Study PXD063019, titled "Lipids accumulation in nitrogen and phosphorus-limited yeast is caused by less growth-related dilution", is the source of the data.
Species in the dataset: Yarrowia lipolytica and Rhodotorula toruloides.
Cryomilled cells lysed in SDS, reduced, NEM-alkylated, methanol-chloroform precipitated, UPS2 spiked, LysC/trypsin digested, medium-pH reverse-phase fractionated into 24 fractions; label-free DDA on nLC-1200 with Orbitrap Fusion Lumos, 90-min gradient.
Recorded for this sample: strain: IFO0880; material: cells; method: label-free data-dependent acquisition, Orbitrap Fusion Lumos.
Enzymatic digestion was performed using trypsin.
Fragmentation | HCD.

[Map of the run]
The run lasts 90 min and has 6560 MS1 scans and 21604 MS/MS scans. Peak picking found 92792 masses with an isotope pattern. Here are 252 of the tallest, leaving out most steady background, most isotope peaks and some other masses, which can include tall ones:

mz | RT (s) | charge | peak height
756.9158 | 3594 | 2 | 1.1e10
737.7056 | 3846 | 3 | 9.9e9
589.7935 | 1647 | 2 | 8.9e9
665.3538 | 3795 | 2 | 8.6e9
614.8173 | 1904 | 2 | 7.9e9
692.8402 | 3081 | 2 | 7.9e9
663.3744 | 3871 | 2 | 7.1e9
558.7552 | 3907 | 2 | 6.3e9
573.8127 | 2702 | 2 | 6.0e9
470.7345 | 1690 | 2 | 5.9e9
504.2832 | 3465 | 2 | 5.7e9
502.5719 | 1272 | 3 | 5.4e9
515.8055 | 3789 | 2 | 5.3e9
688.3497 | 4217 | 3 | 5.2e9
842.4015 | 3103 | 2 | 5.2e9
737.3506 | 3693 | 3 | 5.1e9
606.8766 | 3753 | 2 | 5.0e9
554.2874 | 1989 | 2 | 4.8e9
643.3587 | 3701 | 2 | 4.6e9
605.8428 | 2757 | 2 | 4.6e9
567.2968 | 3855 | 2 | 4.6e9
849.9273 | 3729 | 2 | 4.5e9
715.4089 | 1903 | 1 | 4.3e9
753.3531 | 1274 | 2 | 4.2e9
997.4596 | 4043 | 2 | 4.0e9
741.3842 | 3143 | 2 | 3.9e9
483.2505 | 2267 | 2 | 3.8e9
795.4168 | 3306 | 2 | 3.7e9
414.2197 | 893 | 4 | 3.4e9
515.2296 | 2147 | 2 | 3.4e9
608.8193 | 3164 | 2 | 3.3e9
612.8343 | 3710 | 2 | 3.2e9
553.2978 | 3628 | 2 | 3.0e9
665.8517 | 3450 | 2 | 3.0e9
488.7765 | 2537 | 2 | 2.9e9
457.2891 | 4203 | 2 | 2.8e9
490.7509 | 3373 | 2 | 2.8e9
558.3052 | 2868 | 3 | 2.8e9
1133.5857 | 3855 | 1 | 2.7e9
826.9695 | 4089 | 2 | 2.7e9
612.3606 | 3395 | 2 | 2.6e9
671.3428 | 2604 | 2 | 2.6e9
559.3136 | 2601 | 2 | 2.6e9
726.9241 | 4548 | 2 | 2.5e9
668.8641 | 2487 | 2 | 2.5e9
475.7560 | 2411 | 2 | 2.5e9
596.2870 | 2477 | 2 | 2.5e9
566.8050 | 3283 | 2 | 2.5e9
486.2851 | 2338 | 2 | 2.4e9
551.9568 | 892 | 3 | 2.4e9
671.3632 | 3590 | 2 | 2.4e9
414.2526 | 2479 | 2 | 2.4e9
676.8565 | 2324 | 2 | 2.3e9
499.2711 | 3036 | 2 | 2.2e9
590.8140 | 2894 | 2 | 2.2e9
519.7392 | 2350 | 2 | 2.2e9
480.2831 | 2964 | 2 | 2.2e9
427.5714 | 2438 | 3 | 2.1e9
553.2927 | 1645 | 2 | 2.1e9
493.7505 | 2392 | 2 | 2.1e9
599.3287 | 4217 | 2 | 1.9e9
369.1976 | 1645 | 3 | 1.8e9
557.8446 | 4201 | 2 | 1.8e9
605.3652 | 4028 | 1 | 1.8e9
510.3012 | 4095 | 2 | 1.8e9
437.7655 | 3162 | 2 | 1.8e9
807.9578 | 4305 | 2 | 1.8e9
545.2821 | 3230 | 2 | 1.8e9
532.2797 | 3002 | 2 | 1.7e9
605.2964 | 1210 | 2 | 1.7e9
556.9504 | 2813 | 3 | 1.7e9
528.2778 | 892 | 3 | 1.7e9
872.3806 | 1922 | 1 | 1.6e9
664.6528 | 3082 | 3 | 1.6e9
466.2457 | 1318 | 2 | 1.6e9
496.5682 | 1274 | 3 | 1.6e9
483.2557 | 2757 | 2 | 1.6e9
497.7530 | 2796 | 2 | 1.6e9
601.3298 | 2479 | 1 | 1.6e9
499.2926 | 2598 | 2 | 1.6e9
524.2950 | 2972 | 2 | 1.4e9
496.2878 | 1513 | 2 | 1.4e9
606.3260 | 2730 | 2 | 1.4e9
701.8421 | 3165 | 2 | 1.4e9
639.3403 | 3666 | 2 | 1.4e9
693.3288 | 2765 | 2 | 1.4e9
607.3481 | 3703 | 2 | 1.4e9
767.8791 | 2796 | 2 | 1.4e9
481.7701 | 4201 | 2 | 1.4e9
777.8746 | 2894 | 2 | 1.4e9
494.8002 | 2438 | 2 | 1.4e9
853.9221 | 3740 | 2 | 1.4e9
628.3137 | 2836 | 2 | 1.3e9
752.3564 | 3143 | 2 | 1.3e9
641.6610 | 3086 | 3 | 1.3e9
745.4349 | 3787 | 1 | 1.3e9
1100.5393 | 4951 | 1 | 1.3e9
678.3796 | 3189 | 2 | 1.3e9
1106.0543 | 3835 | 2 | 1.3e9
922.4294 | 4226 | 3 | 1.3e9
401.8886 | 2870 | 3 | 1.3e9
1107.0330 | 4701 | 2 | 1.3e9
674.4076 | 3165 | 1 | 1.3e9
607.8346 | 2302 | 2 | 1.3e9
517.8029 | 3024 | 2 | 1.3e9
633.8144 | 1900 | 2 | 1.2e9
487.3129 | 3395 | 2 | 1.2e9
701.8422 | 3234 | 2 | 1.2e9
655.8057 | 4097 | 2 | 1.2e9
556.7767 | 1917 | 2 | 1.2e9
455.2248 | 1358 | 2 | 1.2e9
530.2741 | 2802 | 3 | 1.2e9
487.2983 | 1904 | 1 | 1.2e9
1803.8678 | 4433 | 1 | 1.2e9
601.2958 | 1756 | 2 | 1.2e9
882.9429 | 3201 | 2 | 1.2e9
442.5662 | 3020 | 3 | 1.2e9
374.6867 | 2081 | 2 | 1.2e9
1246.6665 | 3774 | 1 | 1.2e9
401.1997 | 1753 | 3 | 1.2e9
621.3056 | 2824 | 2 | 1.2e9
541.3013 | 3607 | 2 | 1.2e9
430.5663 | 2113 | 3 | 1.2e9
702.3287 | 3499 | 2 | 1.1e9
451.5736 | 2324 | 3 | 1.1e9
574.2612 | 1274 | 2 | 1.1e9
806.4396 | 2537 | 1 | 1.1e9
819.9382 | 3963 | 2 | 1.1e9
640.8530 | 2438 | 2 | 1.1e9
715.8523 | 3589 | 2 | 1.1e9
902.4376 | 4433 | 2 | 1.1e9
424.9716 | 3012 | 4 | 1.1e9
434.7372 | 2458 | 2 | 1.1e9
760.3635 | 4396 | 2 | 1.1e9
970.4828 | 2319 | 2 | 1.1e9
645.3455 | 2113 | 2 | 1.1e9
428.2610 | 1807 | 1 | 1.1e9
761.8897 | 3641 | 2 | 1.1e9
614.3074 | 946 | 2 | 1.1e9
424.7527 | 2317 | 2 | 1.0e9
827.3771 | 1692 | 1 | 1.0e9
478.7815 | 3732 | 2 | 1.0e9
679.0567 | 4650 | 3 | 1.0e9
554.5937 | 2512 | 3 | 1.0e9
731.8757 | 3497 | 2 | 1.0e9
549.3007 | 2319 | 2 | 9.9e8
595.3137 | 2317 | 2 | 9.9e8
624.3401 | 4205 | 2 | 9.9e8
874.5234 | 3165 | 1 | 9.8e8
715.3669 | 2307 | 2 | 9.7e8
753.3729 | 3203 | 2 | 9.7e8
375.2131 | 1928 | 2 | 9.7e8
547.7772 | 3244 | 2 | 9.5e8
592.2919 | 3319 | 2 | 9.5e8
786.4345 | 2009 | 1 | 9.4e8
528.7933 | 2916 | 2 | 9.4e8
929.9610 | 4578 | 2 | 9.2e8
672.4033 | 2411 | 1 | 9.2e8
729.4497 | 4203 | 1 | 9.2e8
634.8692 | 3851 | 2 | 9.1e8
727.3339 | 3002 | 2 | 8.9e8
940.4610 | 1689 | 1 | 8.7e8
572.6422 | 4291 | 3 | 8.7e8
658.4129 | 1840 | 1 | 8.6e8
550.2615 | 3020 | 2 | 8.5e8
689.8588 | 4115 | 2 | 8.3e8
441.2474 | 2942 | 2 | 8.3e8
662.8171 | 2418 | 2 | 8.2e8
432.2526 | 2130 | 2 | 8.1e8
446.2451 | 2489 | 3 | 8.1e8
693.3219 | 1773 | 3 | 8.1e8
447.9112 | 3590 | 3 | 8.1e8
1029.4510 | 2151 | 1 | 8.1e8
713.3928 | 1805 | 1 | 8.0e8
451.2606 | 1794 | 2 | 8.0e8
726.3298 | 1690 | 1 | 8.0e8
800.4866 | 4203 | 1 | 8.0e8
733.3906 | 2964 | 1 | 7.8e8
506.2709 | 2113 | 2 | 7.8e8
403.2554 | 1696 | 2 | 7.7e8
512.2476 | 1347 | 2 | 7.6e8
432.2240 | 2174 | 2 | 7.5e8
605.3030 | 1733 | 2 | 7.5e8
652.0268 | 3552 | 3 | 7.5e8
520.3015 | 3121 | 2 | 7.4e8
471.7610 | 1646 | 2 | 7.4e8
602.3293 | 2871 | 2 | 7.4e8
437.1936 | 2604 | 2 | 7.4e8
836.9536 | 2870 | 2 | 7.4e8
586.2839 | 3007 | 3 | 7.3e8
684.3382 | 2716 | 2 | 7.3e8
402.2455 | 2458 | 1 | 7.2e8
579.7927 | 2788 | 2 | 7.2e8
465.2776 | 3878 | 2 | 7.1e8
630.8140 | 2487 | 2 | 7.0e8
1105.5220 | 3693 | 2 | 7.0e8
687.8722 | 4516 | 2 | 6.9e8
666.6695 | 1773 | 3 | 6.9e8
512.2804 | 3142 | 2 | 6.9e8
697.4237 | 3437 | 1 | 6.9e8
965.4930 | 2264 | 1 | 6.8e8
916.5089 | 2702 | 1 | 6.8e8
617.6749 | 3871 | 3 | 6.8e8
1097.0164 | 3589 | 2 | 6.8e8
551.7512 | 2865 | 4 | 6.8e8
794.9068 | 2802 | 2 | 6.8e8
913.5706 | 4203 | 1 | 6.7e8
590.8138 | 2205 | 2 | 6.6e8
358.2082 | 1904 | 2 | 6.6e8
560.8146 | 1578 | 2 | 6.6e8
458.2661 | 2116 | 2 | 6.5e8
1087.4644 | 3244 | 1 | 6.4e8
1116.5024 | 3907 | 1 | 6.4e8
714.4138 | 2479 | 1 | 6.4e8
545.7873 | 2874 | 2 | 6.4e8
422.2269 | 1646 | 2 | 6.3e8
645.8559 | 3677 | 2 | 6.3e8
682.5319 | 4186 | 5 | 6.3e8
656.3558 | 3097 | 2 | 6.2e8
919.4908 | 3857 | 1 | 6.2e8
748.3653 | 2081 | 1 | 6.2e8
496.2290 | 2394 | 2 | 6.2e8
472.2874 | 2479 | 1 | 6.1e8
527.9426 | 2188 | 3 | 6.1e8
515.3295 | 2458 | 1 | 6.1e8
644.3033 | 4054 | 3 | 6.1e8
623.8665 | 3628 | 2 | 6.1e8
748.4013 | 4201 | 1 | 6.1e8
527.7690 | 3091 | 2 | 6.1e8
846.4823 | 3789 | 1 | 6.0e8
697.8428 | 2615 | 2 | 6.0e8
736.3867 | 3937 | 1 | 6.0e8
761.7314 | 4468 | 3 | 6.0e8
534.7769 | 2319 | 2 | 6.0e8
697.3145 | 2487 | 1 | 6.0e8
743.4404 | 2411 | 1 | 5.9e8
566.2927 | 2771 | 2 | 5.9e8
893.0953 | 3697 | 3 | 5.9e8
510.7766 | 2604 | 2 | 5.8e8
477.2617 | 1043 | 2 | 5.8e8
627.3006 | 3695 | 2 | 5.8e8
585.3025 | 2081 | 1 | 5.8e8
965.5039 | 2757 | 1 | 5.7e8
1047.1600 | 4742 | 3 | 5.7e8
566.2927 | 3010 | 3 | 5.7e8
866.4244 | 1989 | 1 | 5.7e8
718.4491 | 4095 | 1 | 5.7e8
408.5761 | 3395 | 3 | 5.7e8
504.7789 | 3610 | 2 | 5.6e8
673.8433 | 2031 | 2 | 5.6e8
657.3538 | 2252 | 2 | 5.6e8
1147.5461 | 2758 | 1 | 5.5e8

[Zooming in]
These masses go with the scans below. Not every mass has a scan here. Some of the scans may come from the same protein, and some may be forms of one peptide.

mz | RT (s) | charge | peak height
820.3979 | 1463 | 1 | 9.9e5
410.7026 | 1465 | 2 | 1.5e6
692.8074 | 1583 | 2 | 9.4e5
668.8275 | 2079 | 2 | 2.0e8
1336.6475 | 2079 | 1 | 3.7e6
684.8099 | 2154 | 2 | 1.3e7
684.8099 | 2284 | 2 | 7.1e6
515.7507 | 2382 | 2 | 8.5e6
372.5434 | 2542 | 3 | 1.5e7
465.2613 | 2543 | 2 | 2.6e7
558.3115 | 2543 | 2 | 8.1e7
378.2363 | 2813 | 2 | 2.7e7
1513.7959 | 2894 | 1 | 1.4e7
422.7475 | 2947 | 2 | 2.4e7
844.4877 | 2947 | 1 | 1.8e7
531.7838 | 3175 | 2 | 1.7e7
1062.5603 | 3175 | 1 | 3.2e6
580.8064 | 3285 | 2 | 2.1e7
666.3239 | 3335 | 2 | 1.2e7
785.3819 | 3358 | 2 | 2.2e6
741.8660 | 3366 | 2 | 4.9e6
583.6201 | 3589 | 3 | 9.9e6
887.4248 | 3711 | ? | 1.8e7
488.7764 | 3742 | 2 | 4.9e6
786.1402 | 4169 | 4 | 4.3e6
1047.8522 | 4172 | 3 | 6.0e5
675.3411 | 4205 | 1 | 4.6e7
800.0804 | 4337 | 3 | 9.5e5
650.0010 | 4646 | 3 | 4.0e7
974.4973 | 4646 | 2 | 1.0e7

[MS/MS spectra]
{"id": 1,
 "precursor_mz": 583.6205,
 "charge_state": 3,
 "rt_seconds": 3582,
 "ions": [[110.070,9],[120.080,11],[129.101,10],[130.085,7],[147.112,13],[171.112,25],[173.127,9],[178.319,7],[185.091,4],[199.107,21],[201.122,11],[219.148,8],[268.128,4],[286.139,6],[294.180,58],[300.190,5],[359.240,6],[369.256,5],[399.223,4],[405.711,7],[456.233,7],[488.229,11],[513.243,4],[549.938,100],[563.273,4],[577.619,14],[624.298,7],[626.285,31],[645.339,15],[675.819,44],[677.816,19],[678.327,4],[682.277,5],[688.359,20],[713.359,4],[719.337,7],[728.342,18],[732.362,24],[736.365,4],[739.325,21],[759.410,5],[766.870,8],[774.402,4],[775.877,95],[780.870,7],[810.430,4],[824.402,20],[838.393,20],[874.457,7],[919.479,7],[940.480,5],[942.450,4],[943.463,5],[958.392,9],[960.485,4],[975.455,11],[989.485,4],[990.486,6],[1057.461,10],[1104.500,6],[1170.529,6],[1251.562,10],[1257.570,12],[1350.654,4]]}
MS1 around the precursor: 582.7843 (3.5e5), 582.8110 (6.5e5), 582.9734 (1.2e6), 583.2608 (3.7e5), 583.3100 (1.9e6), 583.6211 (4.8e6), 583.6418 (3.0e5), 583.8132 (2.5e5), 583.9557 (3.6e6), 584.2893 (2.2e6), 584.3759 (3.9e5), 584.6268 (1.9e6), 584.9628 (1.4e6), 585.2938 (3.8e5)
Sequence: none found

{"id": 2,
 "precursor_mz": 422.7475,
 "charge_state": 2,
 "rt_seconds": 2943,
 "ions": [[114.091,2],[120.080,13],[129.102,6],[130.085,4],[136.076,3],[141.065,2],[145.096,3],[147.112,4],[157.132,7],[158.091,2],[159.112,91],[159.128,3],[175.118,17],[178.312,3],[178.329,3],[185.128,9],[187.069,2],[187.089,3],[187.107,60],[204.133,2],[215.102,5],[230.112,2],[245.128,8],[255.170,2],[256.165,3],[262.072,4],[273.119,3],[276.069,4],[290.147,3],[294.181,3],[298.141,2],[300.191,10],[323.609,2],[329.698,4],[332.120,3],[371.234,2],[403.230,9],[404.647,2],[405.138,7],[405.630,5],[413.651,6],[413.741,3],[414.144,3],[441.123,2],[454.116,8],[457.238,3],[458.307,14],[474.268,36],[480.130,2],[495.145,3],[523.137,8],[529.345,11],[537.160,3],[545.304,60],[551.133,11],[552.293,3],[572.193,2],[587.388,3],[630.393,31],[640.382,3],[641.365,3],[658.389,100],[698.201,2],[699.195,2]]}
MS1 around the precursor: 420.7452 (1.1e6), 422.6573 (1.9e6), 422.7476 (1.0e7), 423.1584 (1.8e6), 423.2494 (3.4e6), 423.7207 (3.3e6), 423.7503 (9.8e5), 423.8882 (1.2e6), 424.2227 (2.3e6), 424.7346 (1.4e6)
Sequence: SVLAALDR [95%]
Explained peaks:
ion	m/z
y1	175.118
y2	290.147
y3	403.230
y4	474.268
y5	545.304
y6	658.389
y6 2+	329.698
b2	187.107
b3	300.191
y1-NH3	158.091
y2-NH3	273.119
y4-NH3	457.238
y6-H2O	640.382
y6-NH3	641.365
a2	159.112
prec-H2O 2+	413.741
int LA-CO	157.132
int LA	185.128
int LAA	256.165

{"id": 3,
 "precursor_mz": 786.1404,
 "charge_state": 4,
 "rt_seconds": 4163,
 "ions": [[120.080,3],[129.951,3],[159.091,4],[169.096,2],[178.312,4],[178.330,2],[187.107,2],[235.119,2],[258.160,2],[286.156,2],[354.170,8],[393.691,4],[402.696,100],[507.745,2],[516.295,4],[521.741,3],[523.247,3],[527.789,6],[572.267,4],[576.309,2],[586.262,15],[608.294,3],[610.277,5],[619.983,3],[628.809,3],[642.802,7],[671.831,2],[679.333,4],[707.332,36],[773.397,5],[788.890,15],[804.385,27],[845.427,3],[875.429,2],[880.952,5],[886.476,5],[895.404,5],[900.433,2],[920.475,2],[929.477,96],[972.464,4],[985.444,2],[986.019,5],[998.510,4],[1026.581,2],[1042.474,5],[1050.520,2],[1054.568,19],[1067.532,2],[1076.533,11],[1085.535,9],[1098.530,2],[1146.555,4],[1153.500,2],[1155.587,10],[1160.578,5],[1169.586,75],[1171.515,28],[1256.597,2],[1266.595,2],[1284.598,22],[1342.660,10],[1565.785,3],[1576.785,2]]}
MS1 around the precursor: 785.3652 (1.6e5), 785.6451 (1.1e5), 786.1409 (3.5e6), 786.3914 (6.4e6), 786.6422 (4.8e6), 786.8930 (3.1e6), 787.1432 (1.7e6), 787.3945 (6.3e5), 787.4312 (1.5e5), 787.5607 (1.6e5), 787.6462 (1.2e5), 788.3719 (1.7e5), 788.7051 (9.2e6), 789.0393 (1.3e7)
Sequence: WVQGHATDFELPALPHPVSSPAPPSSSSSR [99%]
Explained peaks:
ion	m/z
y5	523.247
y6	610.277
y7	707.332
y7 2+	354.170
y8	804.385
y8 2+	402.696
y9	875.429
y10	972.464
y14	1342.660
y14 2+	671.831
y16	1576.785
y16 2+	788.890
y17 2+	845.427
y18 2+	880.952
y19 2+	929.477
y19 3+	619.983
y20 2+	986.019
b2	286.156
b5	608.294
b6	679.333
b8	895.404
b9	1042.474
b9 2+	521.741
b10	1171.515
b10 2+	586.262
b11	1284.598
b11 2+	642.802
b14	1565.785
b18 2+	998.510
b20 2+	1085.535
b22 2+	1169.586
y8-H2O 2+	393.691
y19-H2O 2+	920.475
b10-H2O	1153.500
b11-H2O	1266.595
b20-H2O 2+	1076.533
b22-H2O 2+	1160.578
a2	258.160
int PA	169.096
int VS	187.107
int PH	235.119
int PALPH	516.295
immonium F	120.080
immonium W	159.091

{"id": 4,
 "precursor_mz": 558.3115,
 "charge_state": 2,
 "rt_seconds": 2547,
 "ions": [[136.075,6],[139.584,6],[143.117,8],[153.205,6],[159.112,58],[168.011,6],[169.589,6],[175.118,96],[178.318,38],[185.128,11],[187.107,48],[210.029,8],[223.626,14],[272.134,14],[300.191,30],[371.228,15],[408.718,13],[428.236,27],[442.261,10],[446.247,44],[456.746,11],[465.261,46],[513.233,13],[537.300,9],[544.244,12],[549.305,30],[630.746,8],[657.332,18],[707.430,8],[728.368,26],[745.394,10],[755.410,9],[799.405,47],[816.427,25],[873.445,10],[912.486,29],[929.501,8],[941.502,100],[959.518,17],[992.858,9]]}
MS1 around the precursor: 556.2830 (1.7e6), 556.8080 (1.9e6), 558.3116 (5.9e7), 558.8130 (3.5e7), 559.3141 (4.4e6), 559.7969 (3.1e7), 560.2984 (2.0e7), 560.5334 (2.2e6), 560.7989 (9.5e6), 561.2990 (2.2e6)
Against scan 2, this peptide measures about 271.13 Da heavier. The peaks in common include scan 2's b2, b3 and y1. Shifted by that mass, divided by the ion's charge: scan 2's y4 to 745.394 (y6 here), y5 to 816.427 (y7 here), y6 2+ to 465.261 (y8 2+ here).
Sequence: SVLAALDRDR [99%]
Explained peaks:
ion	m/z
y1	175.118
y3	446.247
y6	745.394
y7	816.427
y7 2+	408.718
y8 2+	465.261
b2	187.107
b3	300.191
b4	371.228
b5	442.261
b9	941.502
y2-H2O	272.134
y3-H2O	428.236
y4-NH3	544.244
y5-NH3	657.332
y6-NH3	728.368
y7-NH3	799.405
y8-NH3	912.486
y8-NH3 2+	456.746
a2	159.112
prec-H2O 2+	549.305
int LA	185.128

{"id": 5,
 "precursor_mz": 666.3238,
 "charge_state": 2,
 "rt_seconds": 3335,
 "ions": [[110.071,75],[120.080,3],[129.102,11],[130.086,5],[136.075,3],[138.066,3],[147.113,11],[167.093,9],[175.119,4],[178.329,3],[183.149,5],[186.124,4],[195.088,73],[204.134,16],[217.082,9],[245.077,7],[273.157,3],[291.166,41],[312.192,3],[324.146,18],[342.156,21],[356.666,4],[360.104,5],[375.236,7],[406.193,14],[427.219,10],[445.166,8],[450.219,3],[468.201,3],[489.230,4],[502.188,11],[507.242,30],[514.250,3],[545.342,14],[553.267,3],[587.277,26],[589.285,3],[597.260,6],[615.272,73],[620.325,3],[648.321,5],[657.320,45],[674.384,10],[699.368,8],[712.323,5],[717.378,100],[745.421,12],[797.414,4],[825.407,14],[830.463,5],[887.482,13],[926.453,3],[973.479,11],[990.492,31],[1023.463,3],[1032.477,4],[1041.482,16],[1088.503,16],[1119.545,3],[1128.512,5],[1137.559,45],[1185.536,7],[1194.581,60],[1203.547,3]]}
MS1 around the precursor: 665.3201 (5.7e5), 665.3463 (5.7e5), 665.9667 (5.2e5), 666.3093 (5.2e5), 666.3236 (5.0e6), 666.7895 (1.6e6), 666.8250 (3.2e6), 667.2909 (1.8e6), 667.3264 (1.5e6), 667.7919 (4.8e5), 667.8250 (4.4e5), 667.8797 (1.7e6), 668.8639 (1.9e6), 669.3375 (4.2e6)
Sequence: HGFCGIPITDSGK [99%]
Explained peaks:
ion	m/z
y1	147.113
y2	204.134
y3	291.166
y4	406.193
y5	507.242
y6	620.325
y7	717.378
y8	830.463
y9	887.482
y10	990.492
y11	1137.559
y12	1194.581
b2	195.088
b3	342.156
b4	445.166
b5	502.188
b6	615.272
b7	712.323
b7 2+	356.666
b8	825.407
b9	926.453
b10	1041.482
b11	1128.512
b12	1185.536
y1-H2O	129.102
y1-NH3	130.086
y2-H2O	186.124
y3-H2O	273.157
y5-H2O	489.230
y7-H2O	699.368
y11-H2O	1119.545
y12-NH3 2+	589.285
b3-H2O	324.146
b6-H2O	597.260
b10-H2O	1023.463
a2	167.093
a6	587.277
a8	797.414
prec-H2O 2+	657.320
int TD	217.082
int PIT	312.192
int PITD	427.219
int PITDS	514.250
immonium H	110.071
immonium F	120.080

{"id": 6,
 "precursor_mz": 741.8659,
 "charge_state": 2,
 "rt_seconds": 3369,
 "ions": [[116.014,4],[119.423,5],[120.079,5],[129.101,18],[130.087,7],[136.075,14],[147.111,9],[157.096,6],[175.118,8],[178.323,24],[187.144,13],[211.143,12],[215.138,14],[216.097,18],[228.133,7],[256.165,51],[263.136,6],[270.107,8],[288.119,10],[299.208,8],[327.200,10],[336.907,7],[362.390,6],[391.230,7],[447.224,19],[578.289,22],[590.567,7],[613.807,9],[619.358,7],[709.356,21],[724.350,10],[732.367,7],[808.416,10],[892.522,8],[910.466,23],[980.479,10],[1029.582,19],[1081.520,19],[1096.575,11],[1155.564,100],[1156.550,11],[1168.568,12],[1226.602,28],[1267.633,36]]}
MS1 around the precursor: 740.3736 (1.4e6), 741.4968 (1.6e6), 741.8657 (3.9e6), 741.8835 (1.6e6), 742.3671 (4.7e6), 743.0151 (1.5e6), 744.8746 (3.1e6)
Sequence: SQGNSVYQIDMIK [99%]
Explained peaks:
ion	m/z
y1	147.111
y3	391.230
y5	619.358
y7	910.466
y9	1096.575
y11	1267.633
b2	216.097
y1-H2O	129.101
y1-NH3	130.087
y7-NH3 2+	447.224
immonium Y	136.075

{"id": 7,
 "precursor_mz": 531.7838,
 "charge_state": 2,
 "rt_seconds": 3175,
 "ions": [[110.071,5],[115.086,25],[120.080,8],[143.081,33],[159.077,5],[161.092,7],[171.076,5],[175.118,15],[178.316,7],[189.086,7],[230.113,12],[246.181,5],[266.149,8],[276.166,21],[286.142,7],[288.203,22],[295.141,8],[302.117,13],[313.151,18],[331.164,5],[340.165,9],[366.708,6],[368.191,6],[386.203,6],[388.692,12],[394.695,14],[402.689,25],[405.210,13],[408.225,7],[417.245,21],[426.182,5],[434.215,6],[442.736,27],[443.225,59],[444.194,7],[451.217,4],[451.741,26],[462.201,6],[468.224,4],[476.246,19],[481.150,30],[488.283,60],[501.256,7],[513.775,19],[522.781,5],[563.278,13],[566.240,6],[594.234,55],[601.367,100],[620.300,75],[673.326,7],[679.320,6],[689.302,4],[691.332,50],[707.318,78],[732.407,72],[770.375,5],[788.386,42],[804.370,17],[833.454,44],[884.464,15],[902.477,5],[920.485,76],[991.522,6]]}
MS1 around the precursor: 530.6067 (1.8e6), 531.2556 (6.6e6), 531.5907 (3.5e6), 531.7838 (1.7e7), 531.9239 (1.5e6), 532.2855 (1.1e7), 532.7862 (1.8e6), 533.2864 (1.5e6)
Sequence: AASTMLAELR [99%]
Explained peaks:
ion	m/z
y1	175.118
y2	288.203
y3	417.245
y4	488.283
y5	601.367
y6	732.407
y6 2+	366.708
y7	833.454
y8	920.485
y9	991.522
b2	143.081
b3	230.113
b4	331.164
b5	462.201
y7-H2O 2+	408.225
y8-H2O	902.477
y8-H2O 2+	451.741
b4-H2O	313.151
b5-H2O	444.194
a2	115.086
prec-H2O 2+	522.781
int AS	159.077
int ST-CO	161.092
int ST-H2O	171.076
int ST	189.086
Another precursor seems to contribute: DC[Nethylmaleimide]HLIPPAGSAETR/3 at m/z 531.26, with y2 276.166, y3 405.210, y4 476.246, b3 481.150, y5 563.278, b4 594.234, y6 620.300, y7 691.332, b5 707.318, y8 788.386, b6 804.370

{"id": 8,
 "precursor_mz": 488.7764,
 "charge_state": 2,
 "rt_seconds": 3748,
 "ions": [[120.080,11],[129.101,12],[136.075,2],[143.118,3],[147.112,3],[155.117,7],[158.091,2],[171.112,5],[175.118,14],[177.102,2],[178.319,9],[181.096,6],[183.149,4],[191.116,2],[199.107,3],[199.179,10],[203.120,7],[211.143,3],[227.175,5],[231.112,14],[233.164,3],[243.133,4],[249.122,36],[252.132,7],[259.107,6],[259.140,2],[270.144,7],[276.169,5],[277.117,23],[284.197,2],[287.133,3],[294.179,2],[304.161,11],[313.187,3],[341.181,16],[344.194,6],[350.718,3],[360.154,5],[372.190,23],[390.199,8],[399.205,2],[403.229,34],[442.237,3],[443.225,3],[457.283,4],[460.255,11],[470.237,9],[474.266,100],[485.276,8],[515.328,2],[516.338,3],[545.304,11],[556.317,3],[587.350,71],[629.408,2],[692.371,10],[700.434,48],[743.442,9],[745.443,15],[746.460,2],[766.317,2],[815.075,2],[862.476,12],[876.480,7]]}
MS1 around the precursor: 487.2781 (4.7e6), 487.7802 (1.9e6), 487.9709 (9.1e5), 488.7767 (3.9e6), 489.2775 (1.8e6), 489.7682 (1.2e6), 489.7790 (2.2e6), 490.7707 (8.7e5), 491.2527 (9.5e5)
Sequence: EFLLAVER [99%]
Explained peaks:
ion	m/z
y1	175.118
y2	304.161
y3	403.229
y4	474.266
y5	587.350
y5 2+	294.179
y6	700.434
y6 2+	350.718
b2	277.117
b3	390.199
y1-NH3	158.091
y2-NH3	287.133
b2-H2O	259.107
b3-H2O	372.190
b4-H2O	485.276
b5-H2O	556.317
a2	249.122
int AV-CO	143.118
int AV	171.112
int LL-CO	199.179
int LL	227.175
int LAV	284.197
immonium F	120.080

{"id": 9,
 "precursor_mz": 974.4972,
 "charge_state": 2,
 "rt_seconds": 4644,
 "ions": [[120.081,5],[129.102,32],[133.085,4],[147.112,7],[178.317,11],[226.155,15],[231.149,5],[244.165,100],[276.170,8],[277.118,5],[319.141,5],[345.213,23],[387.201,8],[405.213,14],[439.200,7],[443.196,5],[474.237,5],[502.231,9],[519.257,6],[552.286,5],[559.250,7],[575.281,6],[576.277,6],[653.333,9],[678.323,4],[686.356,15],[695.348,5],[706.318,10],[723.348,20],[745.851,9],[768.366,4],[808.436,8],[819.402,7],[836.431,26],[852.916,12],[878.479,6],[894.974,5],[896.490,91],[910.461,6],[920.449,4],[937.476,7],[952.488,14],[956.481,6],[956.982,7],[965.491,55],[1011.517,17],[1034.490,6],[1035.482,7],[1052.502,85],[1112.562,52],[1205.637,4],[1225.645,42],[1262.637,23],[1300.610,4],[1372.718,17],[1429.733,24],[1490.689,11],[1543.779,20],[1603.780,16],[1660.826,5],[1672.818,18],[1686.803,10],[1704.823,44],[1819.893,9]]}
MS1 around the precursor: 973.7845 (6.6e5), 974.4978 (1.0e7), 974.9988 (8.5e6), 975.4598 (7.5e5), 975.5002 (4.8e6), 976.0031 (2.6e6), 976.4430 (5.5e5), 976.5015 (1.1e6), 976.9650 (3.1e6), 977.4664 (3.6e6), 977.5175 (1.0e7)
Sequence: KFENGFITDPIC[Nethylmaleimide]LTPK [99%]
Explained peaks:
ion	m/z
y1	147.112
y2	244.165
y3	345.213
y5	686.356
y7	896.490
y8	1011.517
y9	1112.562
y10	1225.645
y11	1372.718
y12	1429.733
y13	1543.779
y14	1672.818
y15	1819.893
b2	276.170
b3	405.213
b4	519.257
b5	576.277
b6	723.348
b7	836.431
b8	937.476
b9	1052.502
b10 2+	575.281
b11	1262.637
b12	1490.689
b12 2+	745.851
b13	1603.780
b14	1704.823
b14 2+	852.916
y1-H2O	129.102
y2-H2O	226.155
y7-H2O	878.479
b3-H2O	387.201
b4-NH3	502.231
b5-NH3	559.250
b6-NH3	706.318
b7-NH3	819.402
b8-NH3	920.449
b9-H2O	1034.490
b9-NH3	1035.482
b14-H2O	1686.803
a6	695.348
a7	808.436
prec-H2O 2+	965.491
int FE	277.118
int NGF	319.141
int PIC[Nethylmaleimide]	439.200
int C[Nethylmaleimide]LT	443.196
int PIC[Nethylmaleimide]L	552.286
int PIC[Nethylmaleimide]LT	653.333
immonium F	120.081

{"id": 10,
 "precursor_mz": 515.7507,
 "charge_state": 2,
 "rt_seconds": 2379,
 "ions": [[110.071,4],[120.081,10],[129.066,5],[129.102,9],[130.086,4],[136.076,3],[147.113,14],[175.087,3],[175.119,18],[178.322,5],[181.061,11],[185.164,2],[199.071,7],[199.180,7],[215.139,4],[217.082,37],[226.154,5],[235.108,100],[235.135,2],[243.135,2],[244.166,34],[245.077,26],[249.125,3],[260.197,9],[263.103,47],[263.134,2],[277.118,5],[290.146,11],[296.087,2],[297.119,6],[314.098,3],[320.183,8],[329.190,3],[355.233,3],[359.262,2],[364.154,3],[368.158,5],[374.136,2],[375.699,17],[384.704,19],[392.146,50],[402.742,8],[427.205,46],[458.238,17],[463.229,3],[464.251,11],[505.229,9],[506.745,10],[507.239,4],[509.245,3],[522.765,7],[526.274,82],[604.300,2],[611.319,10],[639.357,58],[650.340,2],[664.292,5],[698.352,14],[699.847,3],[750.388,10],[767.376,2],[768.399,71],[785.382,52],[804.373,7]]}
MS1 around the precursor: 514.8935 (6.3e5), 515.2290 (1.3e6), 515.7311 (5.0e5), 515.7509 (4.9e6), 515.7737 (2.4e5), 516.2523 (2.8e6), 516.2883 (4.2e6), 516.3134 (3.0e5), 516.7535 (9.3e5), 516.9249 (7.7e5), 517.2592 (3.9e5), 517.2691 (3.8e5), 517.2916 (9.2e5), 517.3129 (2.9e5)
Sequence: DFEIVHDR [99%]
Explained peaks:
ion	m/z
y1	175.119
y2	290.146
y3	427.205
y4	526.274
y5	639.357
y5 2+	320.183
y6	768.399
y6 2+	384.704
y7 2+	458.238
b2	263.103
b3	392.146
b4	505.229
b5	604.300
y4-NH3	509.245
y6-H2O	750.388
y6-H2O 2+	375.699
b3-H2O	374.136
a2	235.108
a3	364.154
prec-H2O 2+	506.745
prec-NH3 2+	507.239
int EI-CO	215.139
int EI	243.135
int FE-CO	249.125
int FE	277.118
immonium H	110.071
immonium F	120.081

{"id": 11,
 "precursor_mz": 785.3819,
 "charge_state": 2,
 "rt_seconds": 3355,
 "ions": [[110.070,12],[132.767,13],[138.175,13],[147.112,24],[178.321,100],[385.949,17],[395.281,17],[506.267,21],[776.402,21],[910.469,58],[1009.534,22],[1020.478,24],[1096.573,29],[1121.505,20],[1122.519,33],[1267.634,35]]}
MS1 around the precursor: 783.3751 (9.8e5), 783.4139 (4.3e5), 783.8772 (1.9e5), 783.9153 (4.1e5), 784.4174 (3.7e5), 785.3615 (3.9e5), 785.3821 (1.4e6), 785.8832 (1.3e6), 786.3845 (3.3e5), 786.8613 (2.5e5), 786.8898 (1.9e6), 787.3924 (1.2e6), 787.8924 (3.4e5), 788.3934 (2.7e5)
Compared with scan 6, this peptide measures about 87.03 Da heavier. The peaks in common include that scan's y1, y7, y9 and y11.
Sequence: SSQGNSVYQIDMIK [90%]
Explained peaks:
ion	m/z
y1	147.112
y4	506.267
y7	910.469
y8	1009.534
y9	1096.573
y11	1267.634

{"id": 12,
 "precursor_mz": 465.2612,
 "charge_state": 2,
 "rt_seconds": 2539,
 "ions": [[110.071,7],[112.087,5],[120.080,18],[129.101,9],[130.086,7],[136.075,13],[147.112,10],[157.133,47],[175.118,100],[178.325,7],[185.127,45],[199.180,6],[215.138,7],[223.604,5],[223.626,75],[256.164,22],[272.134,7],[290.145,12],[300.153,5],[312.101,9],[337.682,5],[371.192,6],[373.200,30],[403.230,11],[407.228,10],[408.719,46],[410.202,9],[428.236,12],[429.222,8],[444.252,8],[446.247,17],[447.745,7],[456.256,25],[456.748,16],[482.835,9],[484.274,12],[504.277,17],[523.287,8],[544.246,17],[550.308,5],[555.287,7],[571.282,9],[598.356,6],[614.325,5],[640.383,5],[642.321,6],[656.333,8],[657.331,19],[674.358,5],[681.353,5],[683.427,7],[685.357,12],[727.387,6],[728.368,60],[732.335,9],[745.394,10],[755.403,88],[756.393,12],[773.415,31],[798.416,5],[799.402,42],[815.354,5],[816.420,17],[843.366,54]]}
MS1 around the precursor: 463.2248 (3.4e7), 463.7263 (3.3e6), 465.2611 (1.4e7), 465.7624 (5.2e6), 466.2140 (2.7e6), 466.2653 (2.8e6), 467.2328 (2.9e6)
Compared with scan 4, the neutral mass is about 186.10 Da lighter. The two peak together, so the shorter may have broken off the longer in the ion source. Recurring here: that scan's y1, y3, y6 and y7 2+. Shifted by that mass: scan 4's b4 to 185.127 (b2 here), b5 to 256.164 (b3 here), b9 to 755.403 (b7 here).
Sequence: LAALDRDR [99%]
Explained peaks:
ion	m/z
y1	175.118
y2	290.145
y3	446.247
y5	674.358
y5 2+	337.682
y6	745.394
y6 2+	373.200
y7 2+	408.719
b2	185.127
b3	256.164
b5	484.274
b6	640.383
b7	755.403
y2-H2O	272.134
y3-H2O	428.236
y3-NH3	429.222
y4-NH3	544.246
y5-NH3	657.331
y6-H2O	727.387
y6-NH3	728.368
y7-H2O	798.416
y7-NH3	799.402
a2	157.133
prec-H2O 2+	456.256
prec-NH3 2+	456.748
int ALD	300.153
int AALD	371.192
immonium R-NH3	112.087

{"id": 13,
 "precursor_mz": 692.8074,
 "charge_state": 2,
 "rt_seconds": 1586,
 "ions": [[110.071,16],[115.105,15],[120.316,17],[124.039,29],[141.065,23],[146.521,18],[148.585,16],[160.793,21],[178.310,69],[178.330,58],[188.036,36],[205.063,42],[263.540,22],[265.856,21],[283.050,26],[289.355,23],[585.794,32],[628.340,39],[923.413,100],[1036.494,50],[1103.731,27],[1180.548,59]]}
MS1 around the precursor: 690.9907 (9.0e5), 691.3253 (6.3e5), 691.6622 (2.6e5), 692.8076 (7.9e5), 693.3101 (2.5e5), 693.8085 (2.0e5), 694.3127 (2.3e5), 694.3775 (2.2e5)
Sequence: GM[Oxidation]GSIDAM[Oxidation]DAGTVK [60%]
Explained peaks:
ion	m/z
y9	923.413
y10	1036.494
y12	1180.548
b2	205.063
b2-CH4SO	141.065

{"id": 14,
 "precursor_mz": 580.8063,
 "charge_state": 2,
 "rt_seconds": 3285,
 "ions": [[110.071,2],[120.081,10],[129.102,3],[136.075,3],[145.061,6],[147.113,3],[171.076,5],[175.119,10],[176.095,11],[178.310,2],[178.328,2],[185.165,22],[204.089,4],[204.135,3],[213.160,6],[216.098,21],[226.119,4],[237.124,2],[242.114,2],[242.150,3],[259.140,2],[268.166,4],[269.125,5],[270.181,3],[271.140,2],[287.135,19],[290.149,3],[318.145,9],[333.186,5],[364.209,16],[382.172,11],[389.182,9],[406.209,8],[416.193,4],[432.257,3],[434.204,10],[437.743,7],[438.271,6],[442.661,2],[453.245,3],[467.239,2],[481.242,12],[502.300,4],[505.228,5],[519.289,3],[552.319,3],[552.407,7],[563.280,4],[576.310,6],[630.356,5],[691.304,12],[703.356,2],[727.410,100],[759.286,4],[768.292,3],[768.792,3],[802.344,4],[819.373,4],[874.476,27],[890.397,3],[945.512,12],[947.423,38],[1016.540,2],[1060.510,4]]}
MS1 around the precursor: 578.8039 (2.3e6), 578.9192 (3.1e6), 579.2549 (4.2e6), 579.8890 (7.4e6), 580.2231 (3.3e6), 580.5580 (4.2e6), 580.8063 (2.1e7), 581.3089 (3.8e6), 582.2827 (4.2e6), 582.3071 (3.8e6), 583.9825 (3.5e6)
Sequence: SGAAFPQLVDR [99%]
Explained peaks:
ion	m/z
y1	175.119
y2	290.149
y4	502.300
y5	630.356
y6	727.410
y6 2+	364.209
y7	874.476
y7 2+	437.743
y8	945.512
b2	145.061
b3	216.098
b4	287.135
b5	434.204
b4-H2O	269.125
b5-H2O	416.193
a4	259.140
a5	406.209
int LV-CO	185.165
int LV	213.160
int PQ	226.119
int QL	242.150
int PQLV	438.271
immonium F	120.081

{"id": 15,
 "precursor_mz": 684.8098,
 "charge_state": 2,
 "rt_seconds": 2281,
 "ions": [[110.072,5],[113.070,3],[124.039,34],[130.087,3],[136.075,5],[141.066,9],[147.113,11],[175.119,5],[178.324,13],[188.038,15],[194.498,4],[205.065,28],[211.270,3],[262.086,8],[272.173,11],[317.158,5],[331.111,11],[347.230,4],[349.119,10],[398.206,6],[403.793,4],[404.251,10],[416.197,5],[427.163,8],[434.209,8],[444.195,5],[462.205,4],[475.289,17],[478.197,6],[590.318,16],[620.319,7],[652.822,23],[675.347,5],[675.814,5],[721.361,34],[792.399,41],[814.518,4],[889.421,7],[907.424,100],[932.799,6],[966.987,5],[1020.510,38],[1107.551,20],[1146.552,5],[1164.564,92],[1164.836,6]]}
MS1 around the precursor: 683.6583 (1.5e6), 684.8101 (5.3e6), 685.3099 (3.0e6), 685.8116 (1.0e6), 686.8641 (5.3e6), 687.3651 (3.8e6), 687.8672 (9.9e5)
Sequence: GM[Oxidation]GSIDAMDAGTVK [99%]
Explained peaks:
ion	m/z
y1	147.113
y3	347.230
y4	404.251
y5	475.289
y6	590.318
y7	721.361
y8	792.399
y9	907.424
y10	1020.510
y11	1107.551
y12	1164.564
b2	205.065
b3	262.086
b4	349.119
b5	462.205
y1-NH3	130.087
y9-H2O	889.421
y12-H2O	1146.552
b2-CH4SO	141.066
b4-H2O	331.111
b5-CH4SO	398.206
b5-H2O	444.195
a5	434.209
prec-H2O 2+	675.814

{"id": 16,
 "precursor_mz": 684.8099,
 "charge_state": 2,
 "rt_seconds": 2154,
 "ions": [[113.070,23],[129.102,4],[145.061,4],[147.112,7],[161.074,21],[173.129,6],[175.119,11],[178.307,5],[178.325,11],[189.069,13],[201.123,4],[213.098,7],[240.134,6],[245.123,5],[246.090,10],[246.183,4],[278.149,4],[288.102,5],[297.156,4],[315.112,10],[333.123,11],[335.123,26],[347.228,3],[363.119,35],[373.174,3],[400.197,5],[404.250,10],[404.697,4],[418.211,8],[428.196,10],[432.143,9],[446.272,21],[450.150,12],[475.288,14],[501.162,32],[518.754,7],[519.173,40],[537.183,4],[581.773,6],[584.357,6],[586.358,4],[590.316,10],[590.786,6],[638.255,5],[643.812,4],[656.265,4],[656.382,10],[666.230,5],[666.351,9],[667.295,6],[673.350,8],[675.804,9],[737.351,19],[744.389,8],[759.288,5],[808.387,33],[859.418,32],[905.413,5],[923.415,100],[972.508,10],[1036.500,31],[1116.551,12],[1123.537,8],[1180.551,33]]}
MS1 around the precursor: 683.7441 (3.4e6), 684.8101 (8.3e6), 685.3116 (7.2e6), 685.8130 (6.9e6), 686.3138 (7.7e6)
Same precursor as scan 15, but 2 min earlier. A modification may sit on another residue here, which would move the fragments between the two sites. Shared peaks include that scan's y1, y3, y4, y5 and y6.
Sequence: GMGSIDAM[Oxidation]DAGTVK [99%]
Explained peaks:
ion	m/z
y1	147.112
y2	246.183
y3	347.228
y4	404.250
y5	475.288
y6	590.316
y7	737.351
y8	808.387
y8 2+	404.697
y9	923.415
y10	1036.500
y10 2+	518.754
y11	1123.537
y12	1180.551
y12 2+	590.786
b2	189.069
b3	246.090
b4	333.123
y1-H2O	129.102
y7-CH4SO	673.350
y8-CH4SO	744.389
y9-CH4SO	859.418
y9-H2O	905.413
y12-CH4SO	1116.551
y12-H2O 2+	581.773
b4-H2O	315.112
b5-H2O	428.196
a2	161.074
prec-H2O 2+	675.804
int GS	145.061
int SI-CO	173.129
int SI	201.123
int GSID	373.174

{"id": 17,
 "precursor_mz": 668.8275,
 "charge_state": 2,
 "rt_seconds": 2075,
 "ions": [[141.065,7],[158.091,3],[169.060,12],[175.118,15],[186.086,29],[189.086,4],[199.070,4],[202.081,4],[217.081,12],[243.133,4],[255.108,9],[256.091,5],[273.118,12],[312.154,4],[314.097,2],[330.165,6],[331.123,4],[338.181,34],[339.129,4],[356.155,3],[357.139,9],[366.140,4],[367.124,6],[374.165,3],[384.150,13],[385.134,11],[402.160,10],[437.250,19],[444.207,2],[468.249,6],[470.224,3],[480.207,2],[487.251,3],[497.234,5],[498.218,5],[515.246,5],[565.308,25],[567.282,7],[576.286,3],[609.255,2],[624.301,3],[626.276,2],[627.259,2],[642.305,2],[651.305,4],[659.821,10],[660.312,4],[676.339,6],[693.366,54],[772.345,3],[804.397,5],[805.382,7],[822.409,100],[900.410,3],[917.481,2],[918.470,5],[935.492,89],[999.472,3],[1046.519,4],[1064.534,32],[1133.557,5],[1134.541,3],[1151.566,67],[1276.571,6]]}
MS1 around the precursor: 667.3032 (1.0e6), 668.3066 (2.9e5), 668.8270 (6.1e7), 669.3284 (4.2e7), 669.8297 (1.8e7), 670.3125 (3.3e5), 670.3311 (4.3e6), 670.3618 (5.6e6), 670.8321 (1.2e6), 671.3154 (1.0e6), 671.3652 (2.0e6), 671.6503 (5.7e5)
Sequence: ANSELEQQVYR [99%]
Explained peaks:
ion	m/z
y1	175.118
y2	338.181
y3	437.250
y4	565.308
y5	693.366
y6	822.409
y7	935.492
y7 2+	468.249
y8	1064.534
y9	1151.566
y9 2+	576.286
b2	186.086
b3	273.118
b4	402.160
b5	515.246
b7	772.345
b8	900.410
b9	999.472
y5-NH3	676.339
y6-H2O	804.397
y6-NH3	805.382
y7-H2O	917.481
y7-NH3	918.470
y8-H2O	1046.519
y9-H2O	1133.557
y9-NH3	1134.541
y9-H2O 2+	567.282
y10-H2O 2+	624.301
b2-NH3	169.060
b3-H2O	255.108
b3-NH3	256.091
b4-H2O	384.150
b4-NH3	385.134
b5-H2O	497.234
b5-NH3	498.218
b6-H2O	626.276
b6-NH3	627.259
a2	158.091
a4	374.165
a5	487.251
prec-H2O 2+	659.821
prec-NH3 2+	660.312
int SE-CO	189.086
int SE-H2O	199.070
int NS	202.081
int SE	217.081
int EL	243.133
int SEL-H2O	312.154
int SEL	330.165
int NSE	331.123
int NSEL	444.207

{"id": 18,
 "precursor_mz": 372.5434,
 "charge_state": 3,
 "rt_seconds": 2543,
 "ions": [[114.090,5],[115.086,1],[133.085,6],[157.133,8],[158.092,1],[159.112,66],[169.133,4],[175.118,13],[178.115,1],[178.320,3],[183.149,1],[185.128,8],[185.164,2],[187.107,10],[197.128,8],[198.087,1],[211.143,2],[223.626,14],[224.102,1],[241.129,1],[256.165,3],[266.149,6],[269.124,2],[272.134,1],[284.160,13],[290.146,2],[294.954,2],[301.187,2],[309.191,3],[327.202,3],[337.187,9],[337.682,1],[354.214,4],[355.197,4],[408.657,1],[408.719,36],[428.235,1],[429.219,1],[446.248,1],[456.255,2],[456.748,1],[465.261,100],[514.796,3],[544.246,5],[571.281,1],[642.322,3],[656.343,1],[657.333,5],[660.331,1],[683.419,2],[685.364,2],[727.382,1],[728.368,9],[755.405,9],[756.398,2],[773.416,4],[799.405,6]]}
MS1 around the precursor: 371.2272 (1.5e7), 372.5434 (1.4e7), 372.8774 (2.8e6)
The same neutral mass as scan 4, at another charge and at about the same time. Recurring here: scan 4's b2, y1, y3, y7 2+ and y8 2+.
Sequence: SVLAALDRDR [99%]
Explained peaks:
ion	m/z
y1	175.118
y2	290.146
y3	446.248
y3 2+	223.626
y5 2+	337.682
y7 2+	408.719
y8 2+	465.261
y9 2+	514.796
b2	187.107
y1-NH3	158.092
y2-H2O	272.134
y3-H2O	428.235
y3-NH3	429.219
y4-NH3	544.246
y5-H2O	656.343
y5-NH3	657.333
y6-H2O	727.382
y6-NH3	728.368
y7-NH3	799.405
y8-H2O 2+	456.255
y8-NH3 2+	456.748
a2	159.112
int LA-CO	157.133
int LA	185.128
int LAA	256.165

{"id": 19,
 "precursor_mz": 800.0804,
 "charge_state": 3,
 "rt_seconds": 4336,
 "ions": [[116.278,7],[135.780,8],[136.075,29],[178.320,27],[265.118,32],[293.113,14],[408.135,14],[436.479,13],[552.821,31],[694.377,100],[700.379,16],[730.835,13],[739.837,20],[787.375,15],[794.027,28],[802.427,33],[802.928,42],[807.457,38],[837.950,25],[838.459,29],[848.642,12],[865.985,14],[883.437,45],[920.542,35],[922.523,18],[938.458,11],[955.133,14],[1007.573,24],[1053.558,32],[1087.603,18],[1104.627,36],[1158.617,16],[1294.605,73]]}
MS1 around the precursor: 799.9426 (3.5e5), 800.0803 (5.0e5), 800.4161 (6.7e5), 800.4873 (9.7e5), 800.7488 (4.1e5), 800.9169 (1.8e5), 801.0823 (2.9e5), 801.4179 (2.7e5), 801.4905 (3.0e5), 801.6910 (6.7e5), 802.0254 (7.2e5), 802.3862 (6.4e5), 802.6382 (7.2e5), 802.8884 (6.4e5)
Sequence: YEDFIRPTASNPSLLPSYSLK [90%]
Explained peaks:
ion	m/z
y6	694.377
y7	807.457
y8	920.542
y9	1007.573
y10	1104.627
y10 2+	552.821
y16 2+	865.985
y17 2+	922.523
y19 2+	1053.558
b2	293.113
b3	408.135
b11	1294.605
b13 2+	739.837
y10-NH3	1087.603
b13-H2O 2+	730.835
b14-H2O 2+	787.375
a2	265.118
immonium Y	136.075

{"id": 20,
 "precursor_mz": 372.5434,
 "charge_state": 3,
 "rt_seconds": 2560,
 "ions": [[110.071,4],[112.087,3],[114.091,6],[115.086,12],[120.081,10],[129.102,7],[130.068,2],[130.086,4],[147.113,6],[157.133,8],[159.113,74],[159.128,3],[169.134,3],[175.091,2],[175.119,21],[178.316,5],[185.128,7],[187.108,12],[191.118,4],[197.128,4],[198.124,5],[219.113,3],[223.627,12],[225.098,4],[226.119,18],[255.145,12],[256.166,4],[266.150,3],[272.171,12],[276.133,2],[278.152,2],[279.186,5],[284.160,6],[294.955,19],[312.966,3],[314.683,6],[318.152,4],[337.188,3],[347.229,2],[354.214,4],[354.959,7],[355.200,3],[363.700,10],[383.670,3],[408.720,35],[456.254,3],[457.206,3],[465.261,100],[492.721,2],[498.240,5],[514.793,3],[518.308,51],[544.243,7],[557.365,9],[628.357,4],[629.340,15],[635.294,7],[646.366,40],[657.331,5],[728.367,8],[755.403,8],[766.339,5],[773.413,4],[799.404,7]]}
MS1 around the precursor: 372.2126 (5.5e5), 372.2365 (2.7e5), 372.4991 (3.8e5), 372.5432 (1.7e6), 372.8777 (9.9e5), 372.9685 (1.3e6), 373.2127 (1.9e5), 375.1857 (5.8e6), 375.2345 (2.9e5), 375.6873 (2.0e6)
The same precursor as scan 18 and at about the same time. Shared peaks include scan 18's b2, y1, y3 2+, y7 2+, y8 2+ and y9 2+.
Sequence: SVLAALDRDR [99%]
Explained peaks:
ion	m/z
y1	175.119
y3 2+	223.627
y7 2+	408.720
y8 2+	465.261
y9 2+	514.793
b2	187.108
y4-NH3	544.243
y5-NH3	657.331
y6-NH3	728.367
y7-NH3	799.404
y8-H2O 2+	456.254
a2	159.113
int LA-CO	157.133
int LA	185.128
int LAA	256.166
immonium R-NH3	112.087

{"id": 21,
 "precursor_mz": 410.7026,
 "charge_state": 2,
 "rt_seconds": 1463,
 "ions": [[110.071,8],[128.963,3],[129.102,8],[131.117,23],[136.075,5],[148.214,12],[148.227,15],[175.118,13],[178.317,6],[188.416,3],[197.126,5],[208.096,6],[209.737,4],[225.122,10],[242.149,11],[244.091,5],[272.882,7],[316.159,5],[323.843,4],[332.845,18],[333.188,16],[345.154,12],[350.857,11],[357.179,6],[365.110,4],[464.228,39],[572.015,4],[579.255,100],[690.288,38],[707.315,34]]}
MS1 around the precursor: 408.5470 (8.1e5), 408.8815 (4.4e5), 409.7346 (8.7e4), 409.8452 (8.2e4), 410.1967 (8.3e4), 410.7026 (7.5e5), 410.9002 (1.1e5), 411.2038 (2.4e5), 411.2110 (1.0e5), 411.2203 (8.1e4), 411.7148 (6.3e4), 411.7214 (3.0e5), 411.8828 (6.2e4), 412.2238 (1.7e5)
Sequence: LQDMGTR [99%]
Explained peaks:
ion	m/z
y1	175.118
y3	333.188
y4	464.228
y5	579.255
y6	707.315
b2	242.149
b3	357.179
y3-NH3	316.159
y6-NH3	690.288
y6-H2O 2+	345.154
b2-NH3	225.122
int QD	244.091

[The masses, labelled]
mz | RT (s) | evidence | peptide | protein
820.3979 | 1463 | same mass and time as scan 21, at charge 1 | LQDMGTR | Inosine-5'-monophosphate dehydrogenase (A0A0K3CAJ2)
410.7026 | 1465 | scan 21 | LQDMGTR | Inosine-5'-monophosphate dehydrogenase (A0A0K3CAJ2)
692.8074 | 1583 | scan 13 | GM[Oxidation]GSIDAM[Oxidation]DAGTVK (uncertain) | Inosine-5'-monophosphate dehydrogenase (A0A0K3CAJ2), if the peptide is right
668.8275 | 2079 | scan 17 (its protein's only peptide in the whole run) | ANSELEQQVYR | Kinetochore protein Spc24 (A0A061B554) (rests on one peptide)
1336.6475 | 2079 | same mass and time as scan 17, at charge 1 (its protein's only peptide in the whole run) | ANSELEQQVYR | Kinetochore protein Spc24 (A0A061B554) (rests on one peptide)
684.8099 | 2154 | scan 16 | GMGSIDAM[Oxidation]DAGTVK | Inosine-5'-monophosphate dehydrogenase (A0A0K3CAJ2)
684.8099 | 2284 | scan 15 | GM[Oxidation]GSIDAMDAGTVK | Inosine-5'-monophosphate dehydrogenase (A0A0K3CAJ2)
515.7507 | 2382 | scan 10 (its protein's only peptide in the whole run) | DFEIVHDR | BY PROTMAP: gi|472587970|gb|EMS25466.1| a-pheromone processing metallopeptidase ste23 [Rhodosporidium toruloides NP11] gi|647401526|emb|CDR47827.1| RHTO0S15e02498g1_1 [Rhodosporidium toruloides] (A0A0K3CI54) (rests on one peptide)
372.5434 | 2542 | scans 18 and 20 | SVLAALDRDR | Translation initiation factor 3 N-terminal domain-containing protein (A0A2T0A3D3)
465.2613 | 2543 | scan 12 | LAALDRDR | Translation initiation factor 3 N-terminal domain-containing protein (A0A2T0A3D3)
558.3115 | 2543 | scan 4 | SVLAALDRDR | Translation initiation factor 3 N-terminal domain-containing protein (A0A2T0A3D3)
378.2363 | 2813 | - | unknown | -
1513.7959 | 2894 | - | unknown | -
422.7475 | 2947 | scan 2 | SVLAALDR | Translation initiation factor 3 N-terminal domain-containing protein (A0A2T0A3D3)
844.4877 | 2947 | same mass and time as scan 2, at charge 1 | SVLAALDR | Translation initiation factor 3 N-terminal domain-containing protein (A0A2T0A3D3)
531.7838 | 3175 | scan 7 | AASTMLAELR | Vacuolar protein sorting-associated protein 35 (A0A0K3CT53)
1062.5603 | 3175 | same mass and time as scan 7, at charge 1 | AASTMLAELR | Vacuolar protein sorting-associated protein 35 (A0A0K3CT53)
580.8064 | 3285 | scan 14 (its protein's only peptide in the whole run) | SGAAFPQLVDR | RHTO0S06e06920g1_1 (A0A061AW88) (rests on one peptide)
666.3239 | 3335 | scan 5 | HGFCGIPITDSGK | Inosine-5'-monophosphate dehydrogenase (A0A0K3CAJ2)
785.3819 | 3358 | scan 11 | SSQGNSVYQIDMIK | Inosine-5'-monophosphate dehydrogenase (A0A0K3CAJ2)
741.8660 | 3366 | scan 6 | SQGNSVYQIDMIK | Inosine-5'-monophosphate dehydrogenase (A0A0K3CAJ2)
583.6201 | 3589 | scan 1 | unknown | -
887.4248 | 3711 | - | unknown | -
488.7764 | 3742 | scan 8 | EFLLAVER | BY PROTMAP: gi|472584259|gb|EMS21865.1| arylalkylamine N-acetyltransferase [Rhodosporidium toruloides NP11] gi|647394415|emb|CDR35644.1| RHTO0S01e03950g1_1 [Rhodosporidium toruloides] (A0A0K3CM13)
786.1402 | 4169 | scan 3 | WVQGHATDFELPALPHPVSSPAPPSSSSSR | BY PROTMAP: gi|472584259|gb|EMS21865.1| arylalkylamine N-acetyltransferase [Rhodosporidium toruloides NP11] gi|647394415|emb|CDR35644.1| RHTO0S01e03950g1_1 [Rhodosporidium toruloides] (A0A0K3CM13)
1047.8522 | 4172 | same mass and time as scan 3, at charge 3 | WVQGHATDFELPALPHPVSSPAPPSSSSSR | BY PROTMAP: gi|472584259|gb|EMS21865.1| arylalkylamine N-acetyltransferase [Rhodosporidium toruloides NP11] gi|647394415|emb|CDR35644.1| RHTO0S01e03950g1_1 [Rhodosporidium toruloides] (A0A0K3CM13)
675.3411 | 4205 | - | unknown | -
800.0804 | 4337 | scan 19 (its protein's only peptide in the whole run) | YEDFIRPTASNPSLLPSYSLK | Dcp2, box A domain-domain containing protein (A0A0K3CPX9) (rests on one peptide)
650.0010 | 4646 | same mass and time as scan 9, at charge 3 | KFENGFITDPIC[Nethylmaleimide]LTPK | Inosine-5'-monophosphate dehydrogenase (A0A0K3CAJ2)
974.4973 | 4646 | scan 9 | KFENGFITDPIC[Nethylmaleimide]LTPK | Inosine-5'-monophosphate dehydrogenase (A0A0K3CAJ2)

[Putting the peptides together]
- Scans 2, 4, 12, 18 and 20: 3 peptides of Translation initiation factor 3 N-terminal domain-containing protein (AAT19DRAFT_16427, A0A2T0A3D3). These scans cover residues 109-118 of its 265 residues.
- Scans 3 and 8: 2 peptides of BY PROTMAP: gi|472584259|gb|EMS21865.1| arylalkylamine N-acetyltransferase [Rhodosporidium toruloides NP11] gi|647394415|emb|CDR35644.1| RHTO0S01e03950g1_1 [Rhodosporidium toruloides] (FGENESH: predicted gene_10.183, A0A0K3CM13). These scans cover residues 228-257 and 344-351 of its 356 residues.
- Scans 5, 6, 9, 11, 15, 16 and 21: 6 peptides of Inosine-5'-monophosphate dehydrogenase (FGENESH: predicted gene_1.27, A0A0K3CAJ2). These scans cover residues 116-131, 144-156, 280-293, 418-431 and 485-491 of its 532 residues. Scan 13 may belong here too.